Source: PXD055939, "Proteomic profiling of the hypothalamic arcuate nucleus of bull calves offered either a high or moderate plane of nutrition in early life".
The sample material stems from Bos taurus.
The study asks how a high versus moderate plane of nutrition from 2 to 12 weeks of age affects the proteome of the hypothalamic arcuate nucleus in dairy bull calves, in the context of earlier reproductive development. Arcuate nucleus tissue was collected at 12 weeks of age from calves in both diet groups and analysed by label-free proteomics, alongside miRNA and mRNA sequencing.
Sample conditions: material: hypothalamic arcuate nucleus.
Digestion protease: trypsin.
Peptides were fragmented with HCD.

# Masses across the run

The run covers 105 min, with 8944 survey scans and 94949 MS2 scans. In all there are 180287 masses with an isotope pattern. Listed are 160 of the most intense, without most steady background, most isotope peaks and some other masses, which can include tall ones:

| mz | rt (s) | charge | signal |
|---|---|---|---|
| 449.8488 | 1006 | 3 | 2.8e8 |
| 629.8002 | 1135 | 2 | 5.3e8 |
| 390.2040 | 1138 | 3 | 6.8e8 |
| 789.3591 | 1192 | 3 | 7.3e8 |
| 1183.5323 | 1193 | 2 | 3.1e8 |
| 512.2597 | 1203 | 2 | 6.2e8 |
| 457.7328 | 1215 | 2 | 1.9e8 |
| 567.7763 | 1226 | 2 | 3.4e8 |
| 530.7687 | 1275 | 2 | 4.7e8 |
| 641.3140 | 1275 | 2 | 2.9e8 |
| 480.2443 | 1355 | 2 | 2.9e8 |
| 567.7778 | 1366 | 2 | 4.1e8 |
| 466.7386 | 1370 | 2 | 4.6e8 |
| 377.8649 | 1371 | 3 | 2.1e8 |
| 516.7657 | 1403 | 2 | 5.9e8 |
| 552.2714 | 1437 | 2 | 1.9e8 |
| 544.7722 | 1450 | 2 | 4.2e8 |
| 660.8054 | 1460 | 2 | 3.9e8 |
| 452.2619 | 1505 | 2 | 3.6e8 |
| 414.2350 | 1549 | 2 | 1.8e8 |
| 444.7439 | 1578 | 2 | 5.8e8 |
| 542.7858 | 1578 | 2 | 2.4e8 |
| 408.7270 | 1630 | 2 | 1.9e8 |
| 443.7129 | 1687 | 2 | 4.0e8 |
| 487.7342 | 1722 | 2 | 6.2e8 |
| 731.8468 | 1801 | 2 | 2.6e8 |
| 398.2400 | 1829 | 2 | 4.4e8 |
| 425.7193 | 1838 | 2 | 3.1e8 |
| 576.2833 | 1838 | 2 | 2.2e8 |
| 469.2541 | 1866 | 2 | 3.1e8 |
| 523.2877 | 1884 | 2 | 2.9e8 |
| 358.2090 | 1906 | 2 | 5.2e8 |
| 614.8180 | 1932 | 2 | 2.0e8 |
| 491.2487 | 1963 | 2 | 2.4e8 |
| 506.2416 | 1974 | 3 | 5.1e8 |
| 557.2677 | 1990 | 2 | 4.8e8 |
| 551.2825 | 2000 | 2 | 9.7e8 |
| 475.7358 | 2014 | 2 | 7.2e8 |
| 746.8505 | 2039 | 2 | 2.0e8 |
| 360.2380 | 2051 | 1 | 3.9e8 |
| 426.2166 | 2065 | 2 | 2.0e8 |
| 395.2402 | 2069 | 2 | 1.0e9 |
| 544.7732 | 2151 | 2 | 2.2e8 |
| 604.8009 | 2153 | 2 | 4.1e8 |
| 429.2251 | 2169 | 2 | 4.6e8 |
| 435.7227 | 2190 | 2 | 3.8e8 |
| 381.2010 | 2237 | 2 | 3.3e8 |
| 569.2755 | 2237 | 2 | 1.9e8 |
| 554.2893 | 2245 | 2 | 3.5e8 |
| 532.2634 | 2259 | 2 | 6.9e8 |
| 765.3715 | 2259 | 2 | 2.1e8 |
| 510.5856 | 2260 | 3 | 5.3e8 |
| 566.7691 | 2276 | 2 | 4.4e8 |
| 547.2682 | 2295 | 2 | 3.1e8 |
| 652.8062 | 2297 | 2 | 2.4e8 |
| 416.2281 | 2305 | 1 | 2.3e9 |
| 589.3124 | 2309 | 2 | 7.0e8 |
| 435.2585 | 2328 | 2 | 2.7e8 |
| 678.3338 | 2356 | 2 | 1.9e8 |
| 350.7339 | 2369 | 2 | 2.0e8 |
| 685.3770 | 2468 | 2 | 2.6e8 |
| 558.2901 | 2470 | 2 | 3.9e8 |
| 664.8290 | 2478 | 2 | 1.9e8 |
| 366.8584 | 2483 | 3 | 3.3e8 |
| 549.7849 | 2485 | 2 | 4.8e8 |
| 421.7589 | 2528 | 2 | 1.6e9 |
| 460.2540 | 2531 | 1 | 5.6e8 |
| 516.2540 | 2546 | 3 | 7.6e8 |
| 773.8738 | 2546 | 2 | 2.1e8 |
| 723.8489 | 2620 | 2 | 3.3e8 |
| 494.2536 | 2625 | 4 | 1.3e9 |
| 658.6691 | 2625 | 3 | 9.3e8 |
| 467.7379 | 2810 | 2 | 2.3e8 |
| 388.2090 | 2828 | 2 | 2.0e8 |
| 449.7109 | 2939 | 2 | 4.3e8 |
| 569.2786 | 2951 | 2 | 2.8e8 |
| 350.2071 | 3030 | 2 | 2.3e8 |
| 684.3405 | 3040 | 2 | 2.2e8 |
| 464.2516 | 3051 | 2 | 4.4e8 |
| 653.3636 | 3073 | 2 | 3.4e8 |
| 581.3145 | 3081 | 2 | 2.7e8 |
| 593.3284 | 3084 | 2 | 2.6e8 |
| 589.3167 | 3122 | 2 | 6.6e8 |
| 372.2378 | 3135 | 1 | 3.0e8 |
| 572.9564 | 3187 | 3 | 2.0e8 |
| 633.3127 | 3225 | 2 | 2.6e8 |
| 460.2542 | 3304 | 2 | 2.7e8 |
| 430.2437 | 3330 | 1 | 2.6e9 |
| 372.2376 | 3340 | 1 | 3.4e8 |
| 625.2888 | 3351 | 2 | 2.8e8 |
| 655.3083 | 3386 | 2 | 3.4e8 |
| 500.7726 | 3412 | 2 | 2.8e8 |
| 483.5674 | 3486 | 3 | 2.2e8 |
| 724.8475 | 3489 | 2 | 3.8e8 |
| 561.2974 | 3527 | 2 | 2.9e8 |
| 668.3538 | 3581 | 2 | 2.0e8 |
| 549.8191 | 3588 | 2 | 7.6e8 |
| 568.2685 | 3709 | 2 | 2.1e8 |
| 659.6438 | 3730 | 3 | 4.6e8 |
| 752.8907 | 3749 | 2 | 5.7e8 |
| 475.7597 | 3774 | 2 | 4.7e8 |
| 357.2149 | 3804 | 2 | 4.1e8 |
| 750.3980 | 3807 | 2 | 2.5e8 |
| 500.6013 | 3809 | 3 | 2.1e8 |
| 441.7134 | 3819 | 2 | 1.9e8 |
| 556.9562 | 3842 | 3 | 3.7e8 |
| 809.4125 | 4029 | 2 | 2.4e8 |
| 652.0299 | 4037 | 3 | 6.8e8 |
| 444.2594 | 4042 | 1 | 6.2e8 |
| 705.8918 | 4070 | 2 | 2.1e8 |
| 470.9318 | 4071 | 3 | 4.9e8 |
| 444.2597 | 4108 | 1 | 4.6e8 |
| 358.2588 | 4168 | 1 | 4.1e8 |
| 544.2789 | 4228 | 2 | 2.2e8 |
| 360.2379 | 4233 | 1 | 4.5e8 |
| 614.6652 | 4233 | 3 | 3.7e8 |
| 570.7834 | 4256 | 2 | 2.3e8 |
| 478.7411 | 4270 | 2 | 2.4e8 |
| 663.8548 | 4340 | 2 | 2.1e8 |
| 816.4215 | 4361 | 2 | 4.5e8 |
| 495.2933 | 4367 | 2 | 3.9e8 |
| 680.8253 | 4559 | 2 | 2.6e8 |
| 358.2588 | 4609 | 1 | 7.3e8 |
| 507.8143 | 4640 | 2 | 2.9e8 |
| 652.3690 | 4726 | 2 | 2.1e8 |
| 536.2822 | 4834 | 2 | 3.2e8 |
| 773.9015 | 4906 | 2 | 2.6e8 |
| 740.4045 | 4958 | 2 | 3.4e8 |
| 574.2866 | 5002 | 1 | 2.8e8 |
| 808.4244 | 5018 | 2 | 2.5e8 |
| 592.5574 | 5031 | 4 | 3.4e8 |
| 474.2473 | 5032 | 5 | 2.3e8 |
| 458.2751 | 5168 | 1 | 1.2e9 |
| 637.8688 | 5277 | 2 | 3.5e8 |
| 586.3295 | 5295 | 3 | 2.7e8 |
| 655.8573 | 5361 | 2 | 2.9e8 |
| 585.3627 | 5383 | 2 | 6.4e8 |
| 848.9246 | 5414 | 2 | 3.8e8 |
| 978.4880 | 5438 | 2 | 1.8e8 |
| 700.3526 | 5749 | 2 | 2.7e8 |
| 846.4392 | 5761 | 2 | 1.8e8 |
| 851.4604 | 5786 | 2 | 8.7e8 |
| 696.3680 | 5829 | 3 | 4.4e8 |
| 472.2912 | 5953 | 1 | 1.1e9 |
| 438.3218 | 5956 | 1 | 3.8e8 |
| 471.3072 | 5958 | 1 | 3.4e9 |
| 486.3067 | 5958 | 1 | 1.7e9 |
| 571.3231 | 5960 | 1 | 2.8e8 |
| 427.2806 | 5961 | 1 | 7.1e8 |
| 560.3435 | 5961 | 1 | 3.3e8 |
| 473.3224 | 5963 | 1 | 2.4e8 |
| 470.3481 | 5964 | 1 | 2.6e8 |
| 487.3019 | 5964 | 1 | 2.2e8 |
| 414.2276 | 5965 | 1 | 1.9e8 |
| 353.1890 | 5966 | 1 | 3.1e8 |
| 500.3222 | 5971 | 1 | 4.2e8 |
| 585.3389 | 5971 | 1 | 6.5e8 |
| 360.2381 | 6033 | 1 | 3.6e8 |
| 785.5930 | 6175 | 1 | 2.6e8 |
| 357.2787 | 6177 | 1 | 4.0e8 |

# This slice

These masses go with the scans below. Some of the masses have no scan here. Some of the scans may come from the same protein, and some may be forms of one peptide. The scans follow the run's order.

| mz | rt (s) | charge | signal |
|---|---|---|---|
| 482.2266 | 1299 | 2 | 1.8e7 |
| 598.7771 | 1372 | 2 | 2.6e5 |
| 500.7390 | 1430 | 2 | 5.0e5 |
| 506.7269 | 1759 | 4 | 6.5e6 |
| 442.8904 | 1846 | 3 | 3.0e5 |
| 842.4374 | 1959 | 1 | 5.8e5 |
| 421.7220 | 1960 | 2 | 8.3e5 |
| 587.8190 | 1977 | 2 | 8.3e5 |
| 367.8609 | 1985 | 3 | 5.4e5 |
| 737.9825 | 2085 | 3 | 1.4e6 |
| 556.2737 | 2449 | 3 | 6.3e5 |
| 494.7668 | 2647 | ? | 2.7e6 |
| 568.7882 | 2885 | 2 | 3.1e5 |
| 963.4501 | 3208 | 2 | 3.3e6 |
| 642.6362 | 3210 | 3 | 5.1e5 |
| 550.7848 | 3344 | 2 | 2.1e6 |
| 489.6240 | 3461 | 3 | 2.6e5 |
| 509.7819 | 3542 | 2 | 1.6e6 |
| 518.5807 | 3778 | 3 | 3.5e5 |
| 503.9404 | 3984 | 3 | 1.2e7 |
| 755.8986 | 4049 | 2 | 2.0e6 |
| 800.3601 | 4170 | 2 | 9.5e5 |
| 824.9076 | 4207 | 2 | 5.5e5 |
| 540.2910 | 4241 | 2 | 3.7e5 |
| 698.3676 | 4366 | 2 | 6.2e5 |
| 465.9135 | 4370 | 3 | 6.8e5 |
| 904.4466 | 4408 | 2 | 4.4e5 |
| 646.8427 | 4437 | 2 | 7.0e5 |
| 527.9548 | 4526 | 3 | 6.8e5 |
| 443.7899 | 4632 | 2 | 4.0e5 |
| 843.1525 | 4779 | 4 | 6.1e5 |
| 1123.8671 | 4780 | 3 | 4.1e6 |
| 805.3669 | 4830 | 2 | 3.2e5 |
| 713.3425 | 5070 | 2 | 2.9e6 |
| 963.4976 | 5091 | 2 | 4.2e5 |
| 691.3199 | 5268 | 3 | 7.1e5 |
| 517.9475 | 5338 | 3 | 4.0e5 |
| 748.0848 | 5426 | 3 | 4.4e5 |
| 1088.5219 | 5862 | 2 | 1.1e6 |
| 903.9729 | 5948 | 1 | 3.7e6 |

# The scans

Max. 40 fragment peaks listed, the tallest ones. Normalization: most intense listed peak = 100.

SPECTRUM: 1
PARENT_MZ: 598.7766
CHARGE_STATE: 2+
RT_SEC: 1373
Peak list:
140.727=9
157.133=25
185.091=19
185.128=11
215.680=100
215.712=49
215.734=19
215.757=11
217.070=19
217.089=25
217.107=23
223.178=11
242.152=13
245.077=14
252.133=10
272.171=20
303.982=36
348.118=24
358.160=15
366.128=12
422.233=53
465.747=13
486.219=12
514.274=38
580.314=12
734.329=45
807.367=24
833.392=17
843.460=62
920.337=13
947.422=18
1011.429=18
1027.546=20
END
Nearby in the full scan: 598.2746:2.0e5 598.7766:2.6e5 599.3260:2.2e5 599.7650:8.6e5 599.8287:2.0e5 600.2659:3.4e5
Marked peaks: none
Top candidate: none found

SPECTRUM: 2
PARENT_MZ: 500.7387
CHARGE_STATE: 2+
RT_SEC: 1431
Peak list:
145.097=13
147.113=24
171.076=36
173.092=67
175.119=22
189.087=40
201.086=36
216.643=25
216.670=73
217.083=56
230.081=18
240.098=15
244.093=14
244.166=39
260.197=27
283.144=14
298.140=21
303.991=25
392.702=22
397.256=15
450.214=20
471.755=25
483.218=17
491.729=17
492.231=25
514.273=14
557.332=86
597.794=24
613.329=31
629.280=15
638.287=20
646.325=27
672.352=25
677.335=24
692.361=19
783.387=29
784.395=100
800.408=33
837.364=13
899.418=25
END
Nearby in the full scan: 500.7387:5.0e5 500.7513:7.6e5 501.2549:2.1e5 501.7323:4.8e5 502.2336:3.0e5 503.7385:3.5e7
Marked peaks: 147.113 y1, 260.197 y2, 397.256 y3, 613.329 y5, 784.395 y7, 392.702 y7 2+, 899.418 y8, 450.214 y8 2+, 217.083 b2, 189.087 a2, 491.729 p-H2O 2+
Top candidate: TDGNSEHLK
Assignment confidence: 0.99
Source protein: LMAN2 protein (LMAN2, A6QP36)

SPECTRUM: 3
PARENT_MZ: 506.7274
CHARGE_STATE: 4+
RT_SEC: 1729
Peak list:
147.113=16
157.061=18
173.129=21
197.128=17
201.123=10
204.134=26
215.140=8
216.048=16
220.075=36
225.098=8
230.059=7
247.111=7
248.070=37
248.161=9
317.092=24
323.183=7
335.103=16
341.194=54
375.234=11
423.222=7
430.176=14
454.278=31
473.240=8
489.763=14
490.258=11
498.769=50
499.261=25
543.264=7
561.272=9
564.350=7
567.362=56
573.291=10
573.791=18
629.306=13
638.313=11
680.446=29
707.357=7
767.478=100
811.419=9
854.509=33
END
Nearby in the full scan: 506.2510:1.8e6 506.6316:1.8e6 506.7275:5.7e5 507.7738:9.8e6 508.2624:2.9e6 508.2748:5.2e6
Marked peaks: none
Top candidate: unknown

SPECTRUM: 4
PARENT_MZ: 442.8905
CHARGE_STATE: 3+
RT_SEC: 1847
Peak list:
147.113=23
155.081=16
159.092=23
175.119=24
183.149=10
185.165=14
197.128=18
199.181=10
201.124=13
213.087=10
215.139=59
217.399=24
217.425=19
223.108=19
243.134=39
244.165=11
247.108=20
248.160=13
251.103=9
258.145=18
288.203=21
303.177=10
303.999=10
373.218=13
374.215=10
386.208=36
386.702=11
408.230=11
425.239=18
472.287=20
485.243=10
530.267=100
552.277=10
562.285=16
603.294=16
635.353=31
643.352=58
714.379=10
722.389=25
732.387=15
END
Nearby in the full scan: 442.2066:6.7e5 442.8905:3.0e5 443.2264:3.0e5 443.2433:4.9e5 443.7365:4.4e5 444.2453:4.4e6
Marked peaks: 175.119 y1, 303.177 y3, 374.215 y4, 215.139 b2, 552.277 b5, 485.243 y5-NH3, 197.128 b2-H2O
Top candidate: TLHAELC[+57.0215]QAGAR
Assignment confidence: 0.90
Source protein: Lysophosphatidylcholine acyltransferase 4 (LPCAT4, A0AAA9SAW2)

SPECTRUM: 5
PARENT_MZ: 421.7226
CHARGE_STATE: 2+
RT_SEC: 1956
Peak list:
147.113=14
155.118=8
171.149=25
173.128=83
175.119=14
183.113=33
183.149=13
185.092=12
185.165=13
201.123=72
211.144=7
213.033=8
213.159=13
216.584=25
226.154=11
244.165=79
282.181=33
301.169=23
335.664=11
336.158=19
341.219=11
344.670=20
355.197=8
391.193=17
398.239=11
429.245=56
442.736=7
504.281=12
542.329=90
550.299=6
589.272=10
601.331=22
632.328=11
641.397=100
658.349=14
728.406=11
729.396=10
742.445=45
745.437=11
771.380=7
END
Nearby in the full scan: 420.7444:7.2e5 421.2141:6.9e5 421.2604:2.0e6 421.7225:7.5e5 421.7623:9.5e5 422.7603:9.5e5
Marked peaks: 175.119 y1, 391.193 y3, 504.281 y4, 601.331 y5, 301.169 y5 2+, 658.349 y6, 185.092 b2
Top candidate: [+42.0106]-AAGPISER
Assignment confidence: 0.90
Source protein: Splicing factor 3B subunit 4 (SF3B4, F1MWR2)

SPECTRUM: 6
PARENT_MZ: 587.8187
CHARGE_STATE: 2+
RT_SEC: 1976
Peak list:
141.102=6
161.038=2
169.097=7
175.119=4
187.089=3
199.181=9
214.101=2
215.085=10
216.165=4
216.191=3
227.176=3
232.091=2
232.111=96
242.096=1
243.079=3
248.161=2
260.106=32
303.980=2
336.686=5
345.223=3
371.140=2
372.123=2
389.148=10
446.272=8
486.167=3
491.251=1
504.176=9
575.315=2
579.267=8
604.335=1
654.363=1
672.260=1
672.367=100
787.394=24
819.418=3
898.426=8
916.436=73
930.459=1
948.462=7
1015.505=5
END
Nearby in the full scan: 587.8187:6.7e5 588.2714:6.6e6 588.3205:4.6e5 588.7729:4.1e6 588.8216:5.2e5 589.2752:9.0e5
Marked peaks: 491.251 y4, 604.335 y5, 819.418 y7, 948.462 y8, 227.176 b2, 930.459 y8-H2O, 199.181 a2
Top candidate: LIESQIETNK
Assignment confidence: 0.90
Source protein: Transketolase-like protein 1 (TKTL1, Q2NL26)
Further peaks fit a co-eluting peptide: C[+57.0215]VEDPETGLR, 2+, precursor 588.27. Ions: 175.119 y1, 260.106 b2, 345.223 y3, 389.148 b3, 446.272 y4, 504.176 b4, 575.315 y5, 672.367 y6, 787.394 y7, 916.436 y8, 1015.505 y9

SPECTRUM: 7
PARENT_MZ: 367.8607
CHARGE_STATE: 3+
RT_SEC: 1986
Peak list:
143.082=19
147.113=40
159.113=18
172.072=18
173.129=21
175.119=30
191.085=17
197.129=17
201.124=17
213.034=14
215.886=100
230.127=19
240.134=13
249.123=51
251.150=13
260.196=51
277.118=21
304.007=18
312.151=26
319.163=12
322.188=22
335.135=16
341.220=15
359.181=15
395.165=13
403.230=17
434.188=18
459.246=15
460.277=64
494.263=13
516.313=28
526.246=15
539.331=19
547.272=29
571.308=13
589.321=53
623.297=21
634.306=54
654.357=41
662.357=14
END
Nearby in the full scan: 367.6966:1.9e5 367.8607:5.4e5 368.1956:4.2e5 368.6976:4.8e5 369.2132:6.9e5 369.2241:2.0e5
Marked peaks: 147.113 y1, 260.196 y2, 539.331 y5, 654.357 y6, 335.135 b3
Top candidate: YGNIDAAHLK
Assignment confidence: 0.99
Source protein: glycine dehydrogenase (aminomethyl-transferring) (GLDC, A0AAA9TQS0)

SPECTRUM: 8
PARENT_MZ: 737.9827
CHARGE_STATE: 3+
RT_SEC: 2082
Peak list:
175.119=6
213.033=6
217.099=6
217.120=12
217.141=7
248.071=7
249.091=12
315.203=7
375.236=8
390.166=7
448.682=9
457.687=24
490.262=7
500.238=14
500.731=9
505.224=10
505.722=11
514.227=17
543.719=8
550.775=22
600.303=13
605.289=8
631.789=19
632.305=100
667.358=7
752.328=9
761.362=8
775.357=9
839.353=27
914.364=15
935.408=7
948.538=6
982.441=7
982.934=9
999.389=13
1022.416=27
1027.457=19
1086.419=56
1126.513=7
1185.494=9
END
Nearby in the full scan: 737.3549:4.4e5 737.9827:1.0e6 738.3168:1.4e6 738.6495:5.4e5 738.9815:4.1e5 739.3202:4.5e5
Marked peaks: 175.119 y1, 375.236 y3, 490.262 y4, 605.289 y5, 752.328 y6, 839.353 y7, 999.389 y8, 1086.419 y9, 543.719 y9 2+, 1185.494 y10, 982.441 y17 2+, 249.091 b2, 914.364 b8, 457.687 b8 2+, 1027.457 b9, 514.227 b9 2+, 1126.513 b10, 775.357 y7-CH4SO, 448.682 b8-H2O 2+, 505.224 b9-H2O 2+, 505.722 b9-NH3 2+, 248.071 internal-SC[+57.0215]
Top candidate: M[+15.9949]TVDEHGQLVSC[+57.0215]SM[+15.9949]DDTVR
Assignment confidence: 0.99
Source protein: WD repeat-containing protein 1 (WDR1, Q2KJH4)

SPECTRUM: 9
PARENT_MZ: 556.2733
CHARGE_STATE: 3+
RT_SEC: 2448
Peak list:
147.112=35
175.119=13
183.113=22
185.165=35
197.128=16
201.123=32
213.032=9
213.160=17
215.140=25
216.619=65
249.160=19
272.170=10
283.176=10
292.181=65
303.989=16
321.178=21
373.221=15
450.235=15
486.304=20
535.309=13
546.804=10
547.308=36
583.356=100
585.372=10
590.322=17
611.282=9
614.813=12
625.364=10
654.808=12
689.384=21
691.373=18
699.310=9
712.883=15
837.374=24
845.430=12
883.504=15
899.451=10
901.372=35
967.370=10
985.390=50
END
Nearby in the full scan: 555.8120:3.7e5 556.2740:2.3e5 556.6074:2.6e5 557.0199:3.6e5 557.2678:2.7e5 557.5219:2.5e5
Marked peaks: 175.119 y1, 272.170 y2, 373.221 y3, 486.304 y4, 583.356 y5, 292.181 y5 2+, 985.390 b10, 283.176 y5-H2O 2+, 967.370 b10-H2O
Top candidate: DGDSVHTASDVPLTPR
Assignment confidence: 0.90
Source protein: Synaptotagmin-17 (SYT17, A0AAA9SUI1)

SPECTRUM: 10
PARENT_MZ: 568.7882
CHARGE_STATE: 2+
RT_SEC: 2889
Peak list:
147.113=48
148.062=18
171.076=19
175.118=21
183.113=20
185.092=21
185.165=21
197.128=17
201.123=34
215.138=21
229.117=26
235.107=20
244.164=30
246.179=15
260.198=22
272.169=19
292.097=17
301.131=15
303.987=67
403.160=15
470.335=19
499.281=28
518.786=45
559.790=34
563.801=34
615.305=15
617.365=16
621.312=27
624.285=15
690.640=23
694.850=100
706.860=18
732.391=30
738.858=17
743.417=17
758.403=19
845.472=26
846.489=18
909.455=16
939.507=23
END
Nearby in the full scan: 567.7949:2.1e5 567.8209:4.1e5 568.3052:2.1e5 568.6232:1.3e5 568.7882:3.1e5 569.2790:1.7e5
Marked peaks: 147.113 y1, 260.198 y2, 470.335 y4, 617.365 y5, 732.391 y6, 845.472 y7, 292.097 b3, 559.790 p-H2O 2+
Top candidate: GSM[+15.9949]IDM[+15.9949]PLLK
Assignment confidence: 0.99
Source protein: Citramalyl-CoA lyase, mitochondrial (CLYBL, A6QL68)

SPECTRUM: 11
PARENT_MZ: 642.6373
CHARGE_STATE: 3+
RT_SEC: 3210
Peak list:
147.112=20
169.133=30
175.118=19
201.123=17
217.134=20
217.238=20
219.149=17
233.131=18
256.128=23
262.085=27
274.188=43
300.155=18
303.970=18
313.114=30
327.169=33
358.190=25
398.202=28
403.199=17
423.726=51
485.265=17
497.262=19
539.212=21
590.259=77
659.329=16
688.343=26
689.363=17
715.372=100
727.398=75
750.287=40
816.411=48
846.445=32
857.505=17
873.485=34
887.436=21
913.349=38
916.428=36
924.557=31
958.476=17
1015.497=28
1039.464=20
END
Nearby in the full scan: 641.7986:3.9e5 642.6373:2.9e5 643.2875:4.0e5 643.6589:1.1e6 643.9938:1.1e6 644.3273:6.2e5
Marked peaks: 175.118 y1, 274.188 y2, 715.372 y6, 358.190 y6 2+, 816.411 y7, 539.212 b4, 233.131 a2
Top candidate: M[+15.9949]LDYLQGSGETPQTDVR
Assignment confidence: 0.90
Source protein: Neutral alpha-glucosidase AB (GANAB, F1N6Y1)
Further peaks fit a co-eluting peptide: FVFHQEQVYC[+57.0215]PDC[+57.0215]AK, 3+, precursor 643.29. Ions: 147.112 y1, 590.259 y5, 659.329 b5, 750.287 y6, 913.349 y7, 916.428 b7, 1015.497 b8

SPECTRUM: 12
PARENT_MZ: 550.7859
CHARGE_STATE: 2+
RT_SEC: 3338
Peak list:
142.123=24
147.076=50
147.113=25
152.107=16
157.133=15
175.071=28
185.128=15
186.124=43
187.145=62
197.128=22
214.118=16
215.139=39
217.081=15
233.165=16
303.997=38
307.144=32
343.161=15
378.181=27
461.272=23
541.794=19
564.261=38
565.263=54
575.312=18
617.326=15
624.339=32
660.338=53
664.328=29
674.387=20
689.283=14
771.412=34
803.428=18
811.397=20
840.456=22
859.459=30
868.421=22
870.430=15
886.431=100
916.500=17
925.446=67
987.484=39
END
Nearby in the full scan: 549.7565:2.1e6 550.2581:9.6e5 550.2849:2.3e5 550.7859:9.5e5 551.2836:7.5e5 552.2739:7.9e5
Marked peaks: 147.113 y1, 461.272 y4, 624.339 y5, 771.412 y6, 886.431 y7, 987.484 y8, 215.139 b2, 868.421 y7-H2O, 197.128 b2-H2O, 187.145 a2
Top candidate: LTDFYSNIK
Assignment confidence: 0.99
Source protein: Lymphocyte cytosolic protein 1 (LCP1, A0A3Q1LSN0)

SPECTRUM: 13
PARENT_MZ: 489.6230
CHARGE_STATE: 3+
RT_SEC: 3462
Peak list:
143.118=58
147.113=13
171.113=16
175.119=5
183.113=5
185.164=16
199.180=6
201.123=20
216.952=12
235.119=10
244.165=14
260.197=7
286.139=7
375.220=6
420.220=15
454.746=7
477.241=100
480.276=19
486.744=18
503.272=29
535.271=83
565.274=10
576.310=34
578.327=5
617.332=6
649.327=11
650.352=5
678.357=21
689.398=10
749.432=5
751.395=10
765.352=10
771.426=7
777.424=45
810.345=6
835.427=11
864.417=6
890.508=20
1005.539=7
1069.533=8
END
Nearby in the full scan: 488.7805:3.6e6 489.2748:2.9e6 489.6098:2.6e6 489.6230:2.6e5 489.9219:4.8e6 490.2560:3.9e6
Marked peaks: 175.119 y1, 420.220 y4, 477.241 y5, 576.310 y6, 689.398 y7, 183.113 b2-NH3
Top candidate: AKIHDIVLVGGSTR via the M+1 peak
Assignment confidence: 0.90
Source protein: Heat shock 70 kDa protein 1-like (HSPA1L, P0CB32)

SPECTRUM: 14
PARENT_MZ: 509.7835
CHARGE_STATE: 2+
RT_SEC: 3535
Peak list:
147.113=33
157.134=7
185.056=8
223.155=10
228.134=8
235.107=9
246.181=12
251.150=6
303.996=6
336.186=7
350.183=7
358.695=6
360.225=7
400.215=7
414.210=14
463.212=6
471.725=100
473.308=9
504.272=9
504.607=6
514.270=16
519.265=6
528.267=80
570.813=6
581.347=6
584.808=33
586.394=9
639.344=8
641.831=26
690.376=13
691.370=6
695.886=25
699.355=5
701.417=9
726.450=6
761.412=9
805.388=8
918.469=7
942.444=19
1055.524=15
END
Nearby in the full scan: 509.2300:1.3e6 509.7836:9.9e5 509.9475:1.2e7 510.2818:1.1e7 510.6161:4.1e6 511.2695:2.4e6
Marked peaks: 690.376 y6, 761.412 y7
Top candidate: GSLASLDSLR
Assignment confidence: 0.60
Source protein: Catenin delta 1 (CTNND1, A0ABI0NUK1), if the peptide is right
Further peaks fit a co-eluting peptide: HLREYQDLLNVK, 3+, precursor 509.95. Ions: 147.113 y1, 246.181 y2, 251.150 b2, 360.225 y3, 473.308 y4, 586.394 y5, 699.355 b5, 701.417 y6, 942.444 b7, 1055.524 b8

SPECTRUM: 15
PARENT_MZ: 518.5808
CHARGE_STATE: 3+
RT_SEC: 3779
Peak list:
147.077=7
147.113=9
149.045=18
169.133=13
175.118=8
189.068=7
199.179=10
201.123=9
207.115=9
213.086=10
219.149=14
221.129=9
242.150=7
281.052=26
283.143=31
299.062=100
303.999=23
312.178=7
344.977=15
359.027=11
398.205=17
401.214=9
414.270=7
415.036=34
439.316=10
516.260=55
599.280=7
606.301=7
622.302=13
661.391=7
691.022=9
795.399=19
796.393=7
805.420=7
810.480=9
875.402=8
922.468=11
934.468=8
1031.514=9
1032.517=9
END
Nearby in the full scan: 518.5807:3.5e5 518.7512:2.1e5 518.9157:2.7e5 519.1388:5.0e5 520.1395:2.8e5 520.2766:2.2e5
Marked peaks: 175.118 y1, 401.214 y3, 805.420 y6, 934.468 y7, 1031.514 y8, 516.260 y8 2+, 622.302 y10 2+, 283.143 a2, 1032.517 y8 13C
Top candidate: YFPDPEEFKPER
Assignment confidence: 0.99
Source protein: Cytochrome P450 4V2 (CYP4V2, F1N3Z7)

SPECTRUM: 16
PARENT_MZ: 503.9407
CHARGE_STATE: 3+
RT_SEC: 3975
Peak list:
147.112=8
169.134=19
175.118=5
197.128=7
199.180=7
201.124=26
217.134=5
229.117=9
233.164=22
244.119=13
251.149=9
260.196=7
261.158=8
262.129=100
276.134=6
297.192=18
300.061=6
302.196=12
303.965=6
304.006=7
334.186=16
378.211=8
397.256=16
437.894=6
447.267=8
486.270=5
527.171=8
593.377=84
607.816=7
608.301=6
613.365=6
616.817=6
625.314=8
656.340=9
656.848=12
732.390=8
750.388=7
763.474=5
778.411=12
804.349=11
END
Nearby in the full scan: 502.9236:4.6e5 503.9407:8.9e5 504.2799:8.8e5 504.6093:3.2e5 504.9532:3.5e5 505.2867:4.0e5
Marked peaks: 147.112 y1, 260.196 y2, 397.256 y3, 593.377 y5, 297.192 y5 2+, 763.474 y7, 261.158 b2, 804.349 b7, 233.164 a2, 334.186 internal-PVH, 447.267 internal-LPVH
Top candidate: LFQEDNGLPVHLK
Assignment confidence: 0.50
Could also be: LFQEDNGIPVHLK (0.50)
The sequence fits with Ile and with Leu.
Source protein: Cytochrome c oxidase subunit 7A1, mitochondrial (COX7A1, P07470) (or a close relative)

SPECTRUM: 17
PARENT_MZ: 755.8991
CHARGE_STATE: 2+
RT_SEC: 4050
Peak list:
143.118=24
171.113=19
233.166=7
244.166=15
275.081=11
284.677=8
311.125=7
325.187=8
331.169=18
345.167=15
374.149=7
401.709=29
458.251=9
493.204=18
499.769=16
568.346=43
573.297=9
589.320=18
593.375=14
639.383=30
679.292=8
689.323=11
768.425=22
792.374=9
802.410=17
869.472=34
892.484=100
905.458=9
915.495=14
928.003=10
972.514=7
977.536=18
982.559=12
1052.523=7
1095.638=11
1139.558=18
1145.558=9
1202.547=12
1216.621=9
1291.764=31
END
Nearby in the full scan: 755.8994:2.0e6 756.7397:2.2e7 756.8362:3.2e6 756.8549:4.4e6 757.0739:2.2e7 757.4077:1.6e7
Marked peaks: 593.375 y5, 233.166 a2
Top candidate: LFQEDN[+0.9840]GLPVHLK
Assignment confidence: 0.25
Could also be: LFQEDN[+0.9840]GIPVHLK (0.25)
The sequence fits with Ile and with Leu.
Source protein: Cytochrome c oxidase subunit 7A1, mitochondrial (COX7A1, P07470) (or a close relative), if the peptide is right

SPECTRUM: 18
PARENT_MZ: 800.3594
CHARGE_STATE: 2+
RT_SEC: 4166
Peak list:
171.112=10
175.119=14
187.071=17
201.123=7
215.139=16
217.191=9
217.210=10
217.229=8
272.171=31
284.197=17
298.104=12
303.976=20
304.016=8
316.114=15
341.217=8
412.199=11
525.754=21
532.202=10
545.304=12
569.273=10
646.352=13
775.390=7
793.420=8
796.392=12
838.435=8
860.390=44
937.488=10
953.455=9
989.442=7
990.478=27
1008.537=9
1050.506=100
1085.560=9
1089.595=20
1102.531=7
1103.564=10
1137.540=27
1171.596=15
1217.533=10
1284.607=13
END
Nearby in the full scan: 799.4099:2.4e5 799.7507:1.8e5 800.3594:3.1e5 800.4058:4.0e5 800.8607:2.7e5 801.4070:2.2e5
Marked peaks: 175.119 y1, 545.304 y4, 646.352 y5, 793.420 y6, 953.455 y7, 1050.506 y8, 525.754 y8 2+, 1137.540 y9, 569.273 y9 2+, 1284.607 y10, 187.071 b2, 316.114 b3, 298.104 b3-H2O, 532.202 b5-H2O
Top candidate: EGEFSPC[+57.0215]FTELQR
Assignment confidence: 0.99
Source protein: 2'-5' oligoadenylate synthase (OAS1X, F1N009)

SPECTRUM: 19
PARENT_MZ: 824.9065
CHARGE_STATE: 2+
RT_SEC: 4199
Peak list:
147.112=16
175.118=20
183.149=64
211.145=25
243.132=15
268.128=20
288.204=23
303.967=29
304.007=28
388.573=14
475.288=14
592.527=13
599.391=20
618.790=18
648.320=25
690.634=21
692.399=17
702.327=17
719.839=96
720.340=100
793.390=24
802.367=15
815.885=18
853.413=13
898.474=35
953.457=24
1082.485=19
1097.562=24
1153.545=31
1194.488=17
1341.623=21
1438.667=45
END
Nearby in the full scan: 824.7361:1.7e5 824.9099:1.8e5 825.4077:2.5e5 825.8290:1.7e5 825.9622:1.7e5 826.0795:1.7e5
Marked peaks: 147.112 y1, 475.288 y4, 953.457 y8, 1082.485 y9, 1153.545 y10, 1341.623 y12, 1438.667 y13, 719.839 y13 2+, 211.145 b2, 618.790 y11-H2O 2+, 183.149 a2, 720.340 y13 2+ 13C
Top candidate: PLPSTAETDFDNLTK
Assignment confidence: 0.99
Source protein: Tax1-binding protein 1 homolog (TAX1BP1, Q2KJE0)

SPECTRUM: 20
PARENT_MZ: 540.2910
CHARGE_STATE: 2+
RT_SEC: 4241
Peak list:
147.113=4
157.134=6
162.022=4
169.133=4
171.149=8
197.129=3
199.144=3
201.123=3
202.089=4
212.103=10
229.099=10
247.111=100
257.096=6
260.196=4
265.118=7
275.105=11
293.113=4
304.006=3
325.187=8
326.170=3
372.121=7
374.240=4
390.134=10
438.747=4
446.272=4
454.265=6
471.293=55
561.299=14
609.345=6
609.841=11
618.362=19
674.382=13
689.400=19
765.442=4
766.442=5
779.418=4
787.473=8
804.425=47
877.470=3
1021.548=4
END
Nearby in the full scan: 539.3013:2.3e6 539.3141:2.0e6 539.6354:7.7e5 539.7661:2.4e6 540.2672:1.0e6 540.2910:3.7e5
Marked peaks: 446.272 y4, 561.299 y5, 674.382 y6, 787.473 y7, 293.113 b2, 275.105 b2-H2O, 265.118 a2
Top candidate: EYLIDLASR
Assignment confidence: 0.90
Source protein: Wolframin (WFS1, G3N348)

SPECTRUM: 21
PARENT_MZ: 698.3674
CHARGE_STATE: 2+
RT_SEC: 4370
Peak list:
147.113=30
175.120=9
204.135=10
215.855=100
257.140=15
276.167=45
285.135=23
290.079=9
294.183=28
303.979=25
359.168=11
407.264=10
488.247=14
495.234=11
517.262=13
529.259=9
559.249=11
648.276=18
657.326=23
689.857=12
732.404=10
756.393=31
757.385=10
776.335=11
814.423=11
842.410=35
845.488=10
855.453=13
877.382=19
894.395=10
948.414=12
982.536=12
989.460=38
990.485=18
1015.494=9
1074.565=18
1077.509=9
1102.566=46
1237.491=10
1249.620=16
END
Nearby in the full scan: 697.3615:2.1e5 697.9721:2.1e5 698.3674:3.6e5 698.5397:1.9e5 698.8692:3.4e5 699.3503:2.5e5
Marked peaks: 147.113 y1, 294.183 y2, 407.264 y3, 359.168 b3, 559.249 b5, 842.410 b8, 989.460 b9, 495.234 b9 2+, 1102.566 b10, 1249.620 b11, 1074.565 a10, 689.857 p-NH3 2+
Top candidate: RSDAEPSVFLFK
Assignment confidence: 0.99
Source protein: IGK protein (IGK, B0JYP6)

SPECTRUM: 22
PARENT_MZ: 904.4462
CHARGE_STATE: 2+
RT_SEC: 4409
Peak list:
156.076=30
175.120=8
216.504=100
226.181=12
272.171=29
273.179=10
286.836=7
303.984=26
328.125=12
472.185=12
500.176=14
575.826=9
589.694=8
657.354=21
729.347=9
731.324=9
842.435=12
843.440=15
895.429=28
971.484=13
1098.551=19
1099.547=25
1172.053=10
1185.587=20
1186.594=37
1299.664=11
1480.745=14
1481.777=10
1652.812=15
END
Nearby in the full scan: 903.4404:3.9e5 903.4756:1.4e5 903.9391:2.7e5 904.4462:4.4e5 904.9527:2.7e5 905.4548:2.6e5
Marked peaks: 156.076 y1, 328.125 y3, 500.176 y5, 1652.812 b16
Top candidate: DIAEARPELSLLGDGDH
Assignment confidence: 0.60
Source protein: Isoamyl acetate-hydrolyzing esterase 1 homolog (IAH1, Q3SZ16), if the peptide is right

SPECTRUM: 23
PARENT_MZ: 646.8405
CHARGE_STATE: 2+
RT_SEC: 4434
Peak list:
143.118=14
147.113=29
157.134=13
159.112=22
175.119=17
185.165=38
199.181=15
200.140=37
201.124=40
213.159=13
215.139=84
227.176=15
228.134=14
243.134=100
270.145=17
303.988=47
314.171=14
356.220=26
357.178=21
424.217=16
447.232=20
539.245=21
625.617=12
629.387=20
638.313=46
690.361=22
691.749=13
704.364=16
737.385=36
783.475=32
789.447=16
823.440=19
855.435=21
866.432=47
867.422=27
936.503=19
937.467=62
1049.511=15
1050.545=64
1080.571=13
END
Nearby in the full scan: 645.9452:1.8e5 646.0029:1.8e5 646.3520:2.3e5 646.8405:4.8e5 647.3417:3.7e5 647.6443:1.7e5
Marked peaks: 147.113 y1, 424.217 y3, 539.245 y4, 638.313 y5, 737.385 y6, 866.432 y7, 937.467 y8, 1050.545 y9, 243.134 b2, 356.220 b3, 215.139 a2, 314.171 internal-ELA
Top candidate: LELAEVVDNYK
Assignment confidence: 0.99
Source protein: Tax1-binding protein 1 homolog (TAX1BP1, Q2KJE0)

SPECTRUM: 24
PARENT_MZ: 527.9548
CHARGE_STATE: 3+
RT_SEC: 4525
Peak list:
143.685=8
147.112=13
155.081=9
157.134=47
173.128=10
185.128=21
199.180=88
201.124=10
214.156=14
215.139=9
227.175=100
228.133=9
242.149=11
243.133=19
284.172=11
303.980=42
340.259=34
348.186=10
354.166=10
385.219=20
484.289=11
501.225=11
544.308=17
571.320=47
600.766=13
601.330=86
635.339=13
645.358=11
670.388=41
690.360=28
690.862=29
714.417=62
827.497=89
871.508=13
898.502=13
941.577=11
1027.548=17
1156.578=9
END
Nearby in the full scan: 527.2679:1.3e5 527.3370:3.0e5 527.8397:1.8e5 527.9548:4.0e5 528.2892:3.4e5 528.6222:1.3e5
Marked peaks: 147.112 y1, 284.172 y2, 385.219 y3, 484.289 y4, 571.320 y5, 670.388 y6, 898.502 y8, 1027.548 y9, 1156.578 y10, 635.339 y11 2+, 185.128 b2, 690.360 y12-H2O 2+, 690.862 y12-NH3 2+, 157.134 a2
Top candidate: ALQLEEDIVSVTHK
Assignment confidence: 0.99
Source protein: Tax1-binding protein 1 homolog (TAX1BP1, Q2KJE0)

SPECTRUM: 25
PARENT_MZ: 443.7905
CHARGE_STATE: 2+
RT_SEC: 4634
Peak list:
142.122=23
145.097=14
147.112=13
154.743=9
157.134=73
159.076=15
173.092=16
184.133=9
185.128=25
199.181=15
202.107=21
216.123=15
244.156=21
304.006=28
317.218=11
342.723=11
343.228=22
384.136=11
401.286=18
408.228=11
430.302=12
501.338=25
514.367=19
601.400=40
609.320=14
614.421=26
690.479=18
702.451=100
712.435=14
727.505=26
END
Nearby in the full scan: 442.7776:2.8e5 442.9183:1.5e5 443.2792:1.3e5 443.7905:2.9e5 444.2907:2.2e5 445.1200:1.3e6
Marked peaks: 401.286 y3, 514.367 y4, 601.400 y5, 702.451 y6, 185.128 b2, 342.723 y6-H2O 2+, 157.134 a2
Top candidate: ALTSLLLR
Assignment confidence: 0.98
Source protein: Wolframin (WFS1, G3N348)
Further peaks fit a co-eluting peptide: SALLALGLK, 2+, precursor 443.29. Ions: 147.112 y1, 159.076 b2, 317.218 y3, 430.302 y4, 501.338 y5, 614.421 y6, 727.505 y7

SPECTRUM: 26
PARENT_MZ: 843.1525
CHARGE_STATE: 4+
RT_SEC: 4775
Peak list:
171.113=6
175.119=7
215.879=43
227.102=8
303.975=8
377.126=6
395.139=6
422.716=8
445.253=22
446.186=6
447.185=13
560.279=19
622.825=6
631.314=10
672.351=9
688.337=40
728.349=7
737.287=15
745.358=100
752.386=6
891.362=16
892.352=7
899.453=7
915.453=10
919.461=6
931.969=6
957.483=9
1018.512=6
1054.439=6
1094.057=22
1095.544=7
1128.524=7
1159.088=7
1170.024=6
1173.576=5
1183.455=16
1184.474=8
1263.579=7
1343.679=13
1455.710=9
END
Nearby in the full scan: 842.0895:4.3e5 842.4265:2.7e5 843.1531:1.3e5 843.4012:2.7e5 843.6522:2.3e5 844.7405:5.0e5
Marked peaks: 175.119 y1, 445.253 y4, 560.279 y5, 631.314 y6, 688.337 y7, 745.358 y8, 422.716 y9 2+, 915.453 y10, 622.825 y13 2+, 1455.710 y16, 728.349 y16 2+, 1094.057 y23 2+, 395.139 b3, 737.287 b6, 891.362 b8, 1054.439 b9, 1183.455 b10, 1263.579 b24 2+, 377.126 b3-H2O, 1170.024 b22-NH3 2+, 171.113 internal-VA, 227.102 internal-EP, 447.185 internal-PGYE
Top candidate: C[+57.0215]FSIDNPGYEPEVVAVHPGGETVAVGGADGNVR
Assignment confidence: 0.90
Source protein: WD repeat-containing protein 1 (WDR1, Q2KJH4)

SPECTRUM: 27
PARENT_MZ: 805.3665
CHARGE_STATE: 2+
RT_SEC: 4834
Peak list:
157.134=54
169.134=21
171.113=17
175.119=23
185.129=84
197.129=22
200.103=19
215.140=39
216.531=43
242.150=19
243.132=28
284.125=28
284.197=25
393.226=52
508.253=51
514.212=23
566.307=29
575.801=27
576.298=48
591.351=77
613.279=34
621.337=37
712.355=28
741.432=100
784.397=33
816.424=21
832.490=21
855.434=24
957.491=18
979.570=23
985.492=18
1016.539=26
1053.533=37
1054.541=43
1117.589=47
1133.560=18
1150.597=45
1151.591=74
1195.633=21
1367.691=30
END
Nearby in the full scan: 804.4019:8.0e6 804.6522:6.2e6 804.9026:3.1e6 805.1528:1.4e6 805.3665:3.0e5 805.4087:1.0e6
Marked peaks: 175.119 y1, 566.307 y4, 985.492 y8
Top candidate: WYQM[+15.9949]GAYQPFFR
Assignment confidence: 0.60
Source protein: Neutral alpha-glucosidase AB (GANAB, F1N6Y1), if the peptide is right

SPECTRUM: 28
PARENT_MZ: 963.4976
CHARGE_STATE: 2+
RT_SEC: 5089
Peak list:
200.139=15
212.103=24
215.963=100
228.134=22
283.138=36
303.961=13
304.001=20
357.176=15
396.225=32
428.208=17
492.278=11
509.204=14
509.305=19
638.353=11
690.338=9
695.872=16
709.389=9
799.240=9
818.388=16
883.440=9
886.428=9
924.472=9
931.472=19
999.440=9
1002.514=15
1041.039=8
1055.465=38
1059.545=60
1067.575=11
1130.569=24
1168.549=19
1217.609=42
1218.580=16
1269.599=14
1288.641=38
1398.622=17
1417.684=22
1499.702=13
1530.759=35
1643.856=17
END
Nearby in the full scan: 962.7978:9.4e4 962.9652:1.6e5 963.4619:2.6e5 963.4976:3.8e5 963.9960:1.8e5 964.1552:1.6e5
Marked peaks: 690.338 y6, 818.388 y7, 931.472 y8, 1002.514 y9, 1059.545 y10, 1130.569 y11, 1217.609 y12, 1288.641 y13, 1417.684 y14, 1530.759 y15, 1643.856 y16, 212.103 b2, 283.138 b3, 396.225 b4, 509.305 b5, 638.353 b6, 709.389 b7, 924.472 b10, 492.278 b5-NH3, 200.139 internal-NL-CO, 228.134 internal-NL
Top candidate: NPAILEASAGAIQNLC[+57.0215]AGR
Assignment confidence: 0.99
Source protein: Catenin delta 1 (CTNND1, A0ABI0NUK1)

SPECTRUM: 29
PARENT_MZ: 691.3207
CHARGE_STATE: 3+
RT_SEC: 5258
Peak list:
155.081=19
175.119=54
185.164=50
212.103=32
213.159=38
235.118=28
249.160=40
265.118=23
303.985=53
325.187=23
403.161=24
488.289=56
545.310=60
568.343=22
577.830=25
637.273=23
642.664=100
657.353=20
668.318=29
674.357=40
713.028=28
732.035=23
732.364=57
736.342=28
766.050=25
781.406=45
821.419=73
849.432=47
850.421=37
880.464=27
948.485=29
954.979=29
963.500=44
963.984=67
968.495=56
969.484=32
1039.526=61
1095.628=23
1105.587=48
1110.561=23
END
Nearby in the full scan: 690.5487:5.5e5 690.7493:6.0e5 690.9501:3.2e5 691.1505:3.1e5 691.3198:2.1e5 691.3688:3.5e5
Marked peaks: 488.289 y4, 545.310 y5, 674.357 y6, 821.419 y7, 968.495 y8, 1039.526 y9, 1110.561 y10, 213.159 b2, 185.164 a2
Top candidate: LVTGSDDNC[+57.0215]AAFFEGPPFK
Assignment confidence: 0.90
Source protein: WD repeat-containing protein 1 (WDR1, Q2KJH4)

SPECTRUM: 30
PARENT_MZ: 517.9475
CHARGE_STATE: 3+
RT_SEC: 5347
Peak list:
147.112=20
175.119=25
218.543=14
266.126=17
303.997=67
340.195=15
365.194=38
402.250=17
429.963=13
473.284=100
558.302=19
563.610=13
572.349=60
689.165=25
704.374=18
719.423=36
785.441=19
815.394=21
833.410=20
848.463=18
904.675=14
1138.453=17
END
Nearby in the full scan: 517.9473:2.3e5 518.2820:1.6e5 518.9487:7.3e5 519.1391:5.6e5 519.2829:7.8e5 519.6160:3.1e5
Marked peaks: 175.119 y1, 402.250 y3, 473.284 y4, 572.349 y5, 719.423 y6, 848.463 y7, 266.126 b2, 365.194 b3, 704.374 b6, 833.410 b7, 558.302 b5-NH3
Top candidate: QHVPLEEFVANLR
Assignment confidence: 0.99
Source protein: Isoamyl acetate-hydrolyzing esterase 1 homolog (IAH1, Q3SZ16)

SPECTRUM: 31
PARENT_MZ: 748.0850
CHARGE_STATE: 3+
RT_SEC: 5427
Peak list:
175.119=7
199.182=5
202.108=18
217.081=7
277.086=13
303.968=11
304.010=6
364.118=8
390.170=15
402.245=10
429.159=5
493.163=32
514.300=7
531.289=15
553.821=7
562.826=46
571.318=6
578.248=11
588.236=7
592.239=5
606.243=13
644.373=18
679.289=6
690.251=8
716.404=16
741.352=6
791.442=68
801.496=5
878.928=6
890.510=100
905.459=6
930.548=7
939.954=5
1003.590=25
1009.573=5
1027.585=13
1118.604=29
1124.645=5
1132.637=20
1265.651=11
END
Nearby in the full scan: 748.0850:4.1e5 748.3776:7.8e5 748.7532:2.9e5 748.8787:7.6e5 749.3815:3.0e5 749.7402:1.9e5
Marked peaks: 175.119 y1, 716.404 y7, 1027.585 y10, 514.300 y10 2+, 1124.645 y11, 562.826 y11 2+, 890.510 b8, 1118.604 b10, 1009.573 y10-H2O, 553.821 y11-H2O 2+, 199.182 a2
Top candidate: LLIQVGHEPMPPTIGTNVLGR
Assignment confidence: 0.90
Source protein: Mitochondrial carrier homolog 1 (MTCH1, A7YY65)
Further peaks fit a co-eluting peptide: SEM[+15.9949]EIVFLENLR, 2+, precursor 748.38. Ions: 217.081 b2, 364.118 b3, 402.245 y3, 493.163 b4, 531.289 y4, 606.243 b5, 644.373 y5, 791.442 y6, 1003.590 y8, 1132.637 y9

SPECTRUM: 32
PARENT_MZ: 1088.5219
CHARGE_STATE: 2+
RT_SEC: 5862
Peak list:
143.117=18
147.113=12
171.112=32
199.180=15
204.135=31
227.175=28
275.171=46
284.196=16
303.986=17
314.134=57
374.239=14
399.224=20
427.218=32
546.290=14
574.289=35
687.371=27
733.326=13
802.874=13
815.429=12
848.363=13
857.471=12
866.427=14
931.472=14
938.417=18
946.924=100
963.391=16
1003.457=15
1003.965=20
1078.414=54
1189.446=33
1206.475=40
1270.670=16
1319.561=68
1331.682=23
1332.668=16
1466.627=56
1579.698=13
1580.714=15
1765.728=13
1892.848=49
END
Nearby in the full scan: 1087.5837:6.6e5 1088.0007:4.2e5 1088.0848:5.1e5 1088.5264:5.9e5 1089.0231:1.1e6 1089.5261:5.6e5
Marked peaks: 147.113 y1, 204.135 y2, 275.171 y3, 374.239 y4, 733.326 y7, 848.363 y8, 963.391 y9, 1078.414 y10, 1206.475 y11, 1319.561 y12, 1466.627 y13, 1579.698 y14, 1892.848 y17, 946.924 y17 2+, 1003.457 y18 2+, 171.112 b2, 284.196 b3, 857.471 b8, 1189.446 y11-NH3, 938.417 y17-NH3 2+, 143.117 a2, 199.180 internal-II-CO, 227.175 internal-II, 314.134 internal-PTD, 427.218 internal-IPTD, 574.289 internal-PTDLF, 687.371 internal-PTDLFL, 1003.965 y18 2+ 13C, 1580.714 y14 13C
Top candidate: GIIPTDLFLQDDDDDEVAGK
Assignment confidence: 0.99
Source protein: Wolframin (WFS1, G3N348)

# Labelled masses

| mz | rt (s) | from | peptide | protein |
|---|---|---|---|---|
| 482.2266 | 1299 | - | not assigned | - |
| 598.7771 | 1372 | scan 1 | not assigned | - |
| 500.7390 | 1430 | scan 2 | TDGNSEHLK | LMAN2 |
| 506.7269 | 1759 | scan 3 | not assigned | - |
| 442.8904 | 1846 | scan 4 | TLHAELC[+57.0215]QAGAR | LPCAT4 |
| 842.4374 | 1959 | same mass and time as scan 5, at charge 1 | [+42.0106]-AAGPISER | SF3B4 |
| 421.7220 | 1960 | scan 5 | [+42.0106]-AAGPISER | SF3B4 |
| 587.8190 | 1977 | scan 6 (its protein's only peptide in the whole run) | LIESQIETNK | TKTL1 (rests on one peptide) |
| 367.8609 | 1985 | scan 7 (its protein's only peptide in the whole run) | YGNIDAAHLK | GLDC (rests on one peptide) |
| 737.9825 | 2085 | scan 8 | M[+15.9949]TVDEHGQLVSC[+57.0215]SM[+15.9949]DDTVR | WDR1 |
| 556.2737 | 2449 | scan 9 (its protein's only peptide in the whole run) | DGDSVHTASDVPLTPR | SYT17 (rests on one peptide) |
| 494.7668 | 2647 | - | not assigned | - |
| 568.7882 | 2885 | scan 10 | GSM[+15.9949]IDM[+15.9949]PLLK | CLYBL |
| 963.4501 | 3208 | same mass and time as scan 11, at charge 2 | M[+15.9949]LDYLQGSGETPQTDVR | GANAB |
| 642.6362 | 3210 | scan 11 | M[+15.9949]LDYLQGSGETPQTDVR | GANAB |
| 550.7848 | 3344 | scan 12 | LTDFYSNIK | LCP1 |
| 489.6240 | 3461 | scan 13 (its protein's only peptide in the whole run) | AKIHDIVLVGGSTR via the M+1 peak | HSPA1L (rests on one peptide) |
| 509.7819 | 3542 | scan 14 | GSLASLDSLR (uncertain) | CTNND1, if the peptide is right |
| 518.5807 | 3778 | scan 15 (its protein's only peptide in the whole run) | YFPDPEEFKPER | CYP4V2 (rests on one peptide) |
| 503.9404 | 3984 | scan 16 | LFQEDNGLPVHLK (I or L uncertain) | COX7A1 (or a close relative) |
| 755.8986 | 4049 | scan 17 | LFQEDN[+0.9840]GLPVHLK (only a guess) | COX7A1 (or a close relative), if the peptide is right |
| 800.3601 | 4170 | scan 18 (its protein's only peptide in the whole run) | EGEFSPC[+57.0215]FTELQR | OAS1X (rests on one peptide) |
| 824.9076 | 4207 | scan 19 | PLPSTAETDFDNLTK | TAX1BP1 |
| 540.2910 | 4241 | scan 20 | EYLIDLASR | WFS1 |
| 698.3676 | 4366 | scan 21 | RSDAEPSVFLFK | IGK |
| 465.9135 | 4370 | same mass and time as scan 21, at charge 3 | RSDAEPSVFLFK | IGK |
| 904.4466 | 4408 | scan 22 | DIAEARPELSLLGDGDH (uncertain) | IAH1, if the peptide is right |
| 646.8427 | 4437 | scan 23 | LELAEVVDNYK | TAX1BP1 |
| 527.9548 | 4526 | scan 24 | ALQLEEDIVSVTHK | TAX1BP1 |
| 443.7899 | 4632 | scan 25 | ALTSLLLR | WFS1 |
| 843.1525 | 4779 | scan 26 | C[+57.0215]FSIDNPGYEPEVVAVHPGGETVAVGGADGNVR | WDR1 |
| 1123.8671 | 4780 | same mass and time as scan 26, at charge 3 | C[+57.0215]FSIDNPGYEPEVVAVHPGGETVAVGGADGNVR | WDR1 |
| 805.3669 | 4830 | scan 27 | WYQM[+15.9949]GAYQPFFR (uncertain) | GANAB, if the peptide is right |
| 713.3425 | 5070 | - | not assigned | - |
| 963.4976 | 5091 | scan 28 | NPAILEASAGAIQNLC[+57.0215]AGR | CTNND1 |
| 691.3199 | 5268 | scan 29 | LVTGSDDNC[+57.0215]AAFFEGPPFK | WDR1 |
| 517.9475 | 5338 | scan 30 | QHVPLEEFVANLR | IAH1 |
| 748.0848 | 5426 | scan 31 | LLIQVGHEPMPPTIGTNVLGR | MTCH1 |
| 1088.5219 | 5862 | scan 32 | GIIPTDLFLQDDDDDEVAGK | WFS1 |
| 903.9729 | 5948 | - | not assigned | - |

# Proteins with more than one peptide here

- Scans 8, 26 and 29: 3 peptides of WD repeat-containing protein 1 (WDR1, Q2KJH4). These scans cover residues 162-180, 371-389 and 438-470 of its 606 residues.
- Scans 19, 23 and 24: 3 peptides of Tax1-binding protein 1 homolog (TAX1BP1, Q2KJE0). These scans cover residues 231-244, 507-521 and 578-588 of its 817 residues.
- Scans 20, 25 and 32: 3 peptides of Wolframin (WFS1, G3N348). These scans cover residues 257-276, 300-308 and 375-382 of its 888 residues.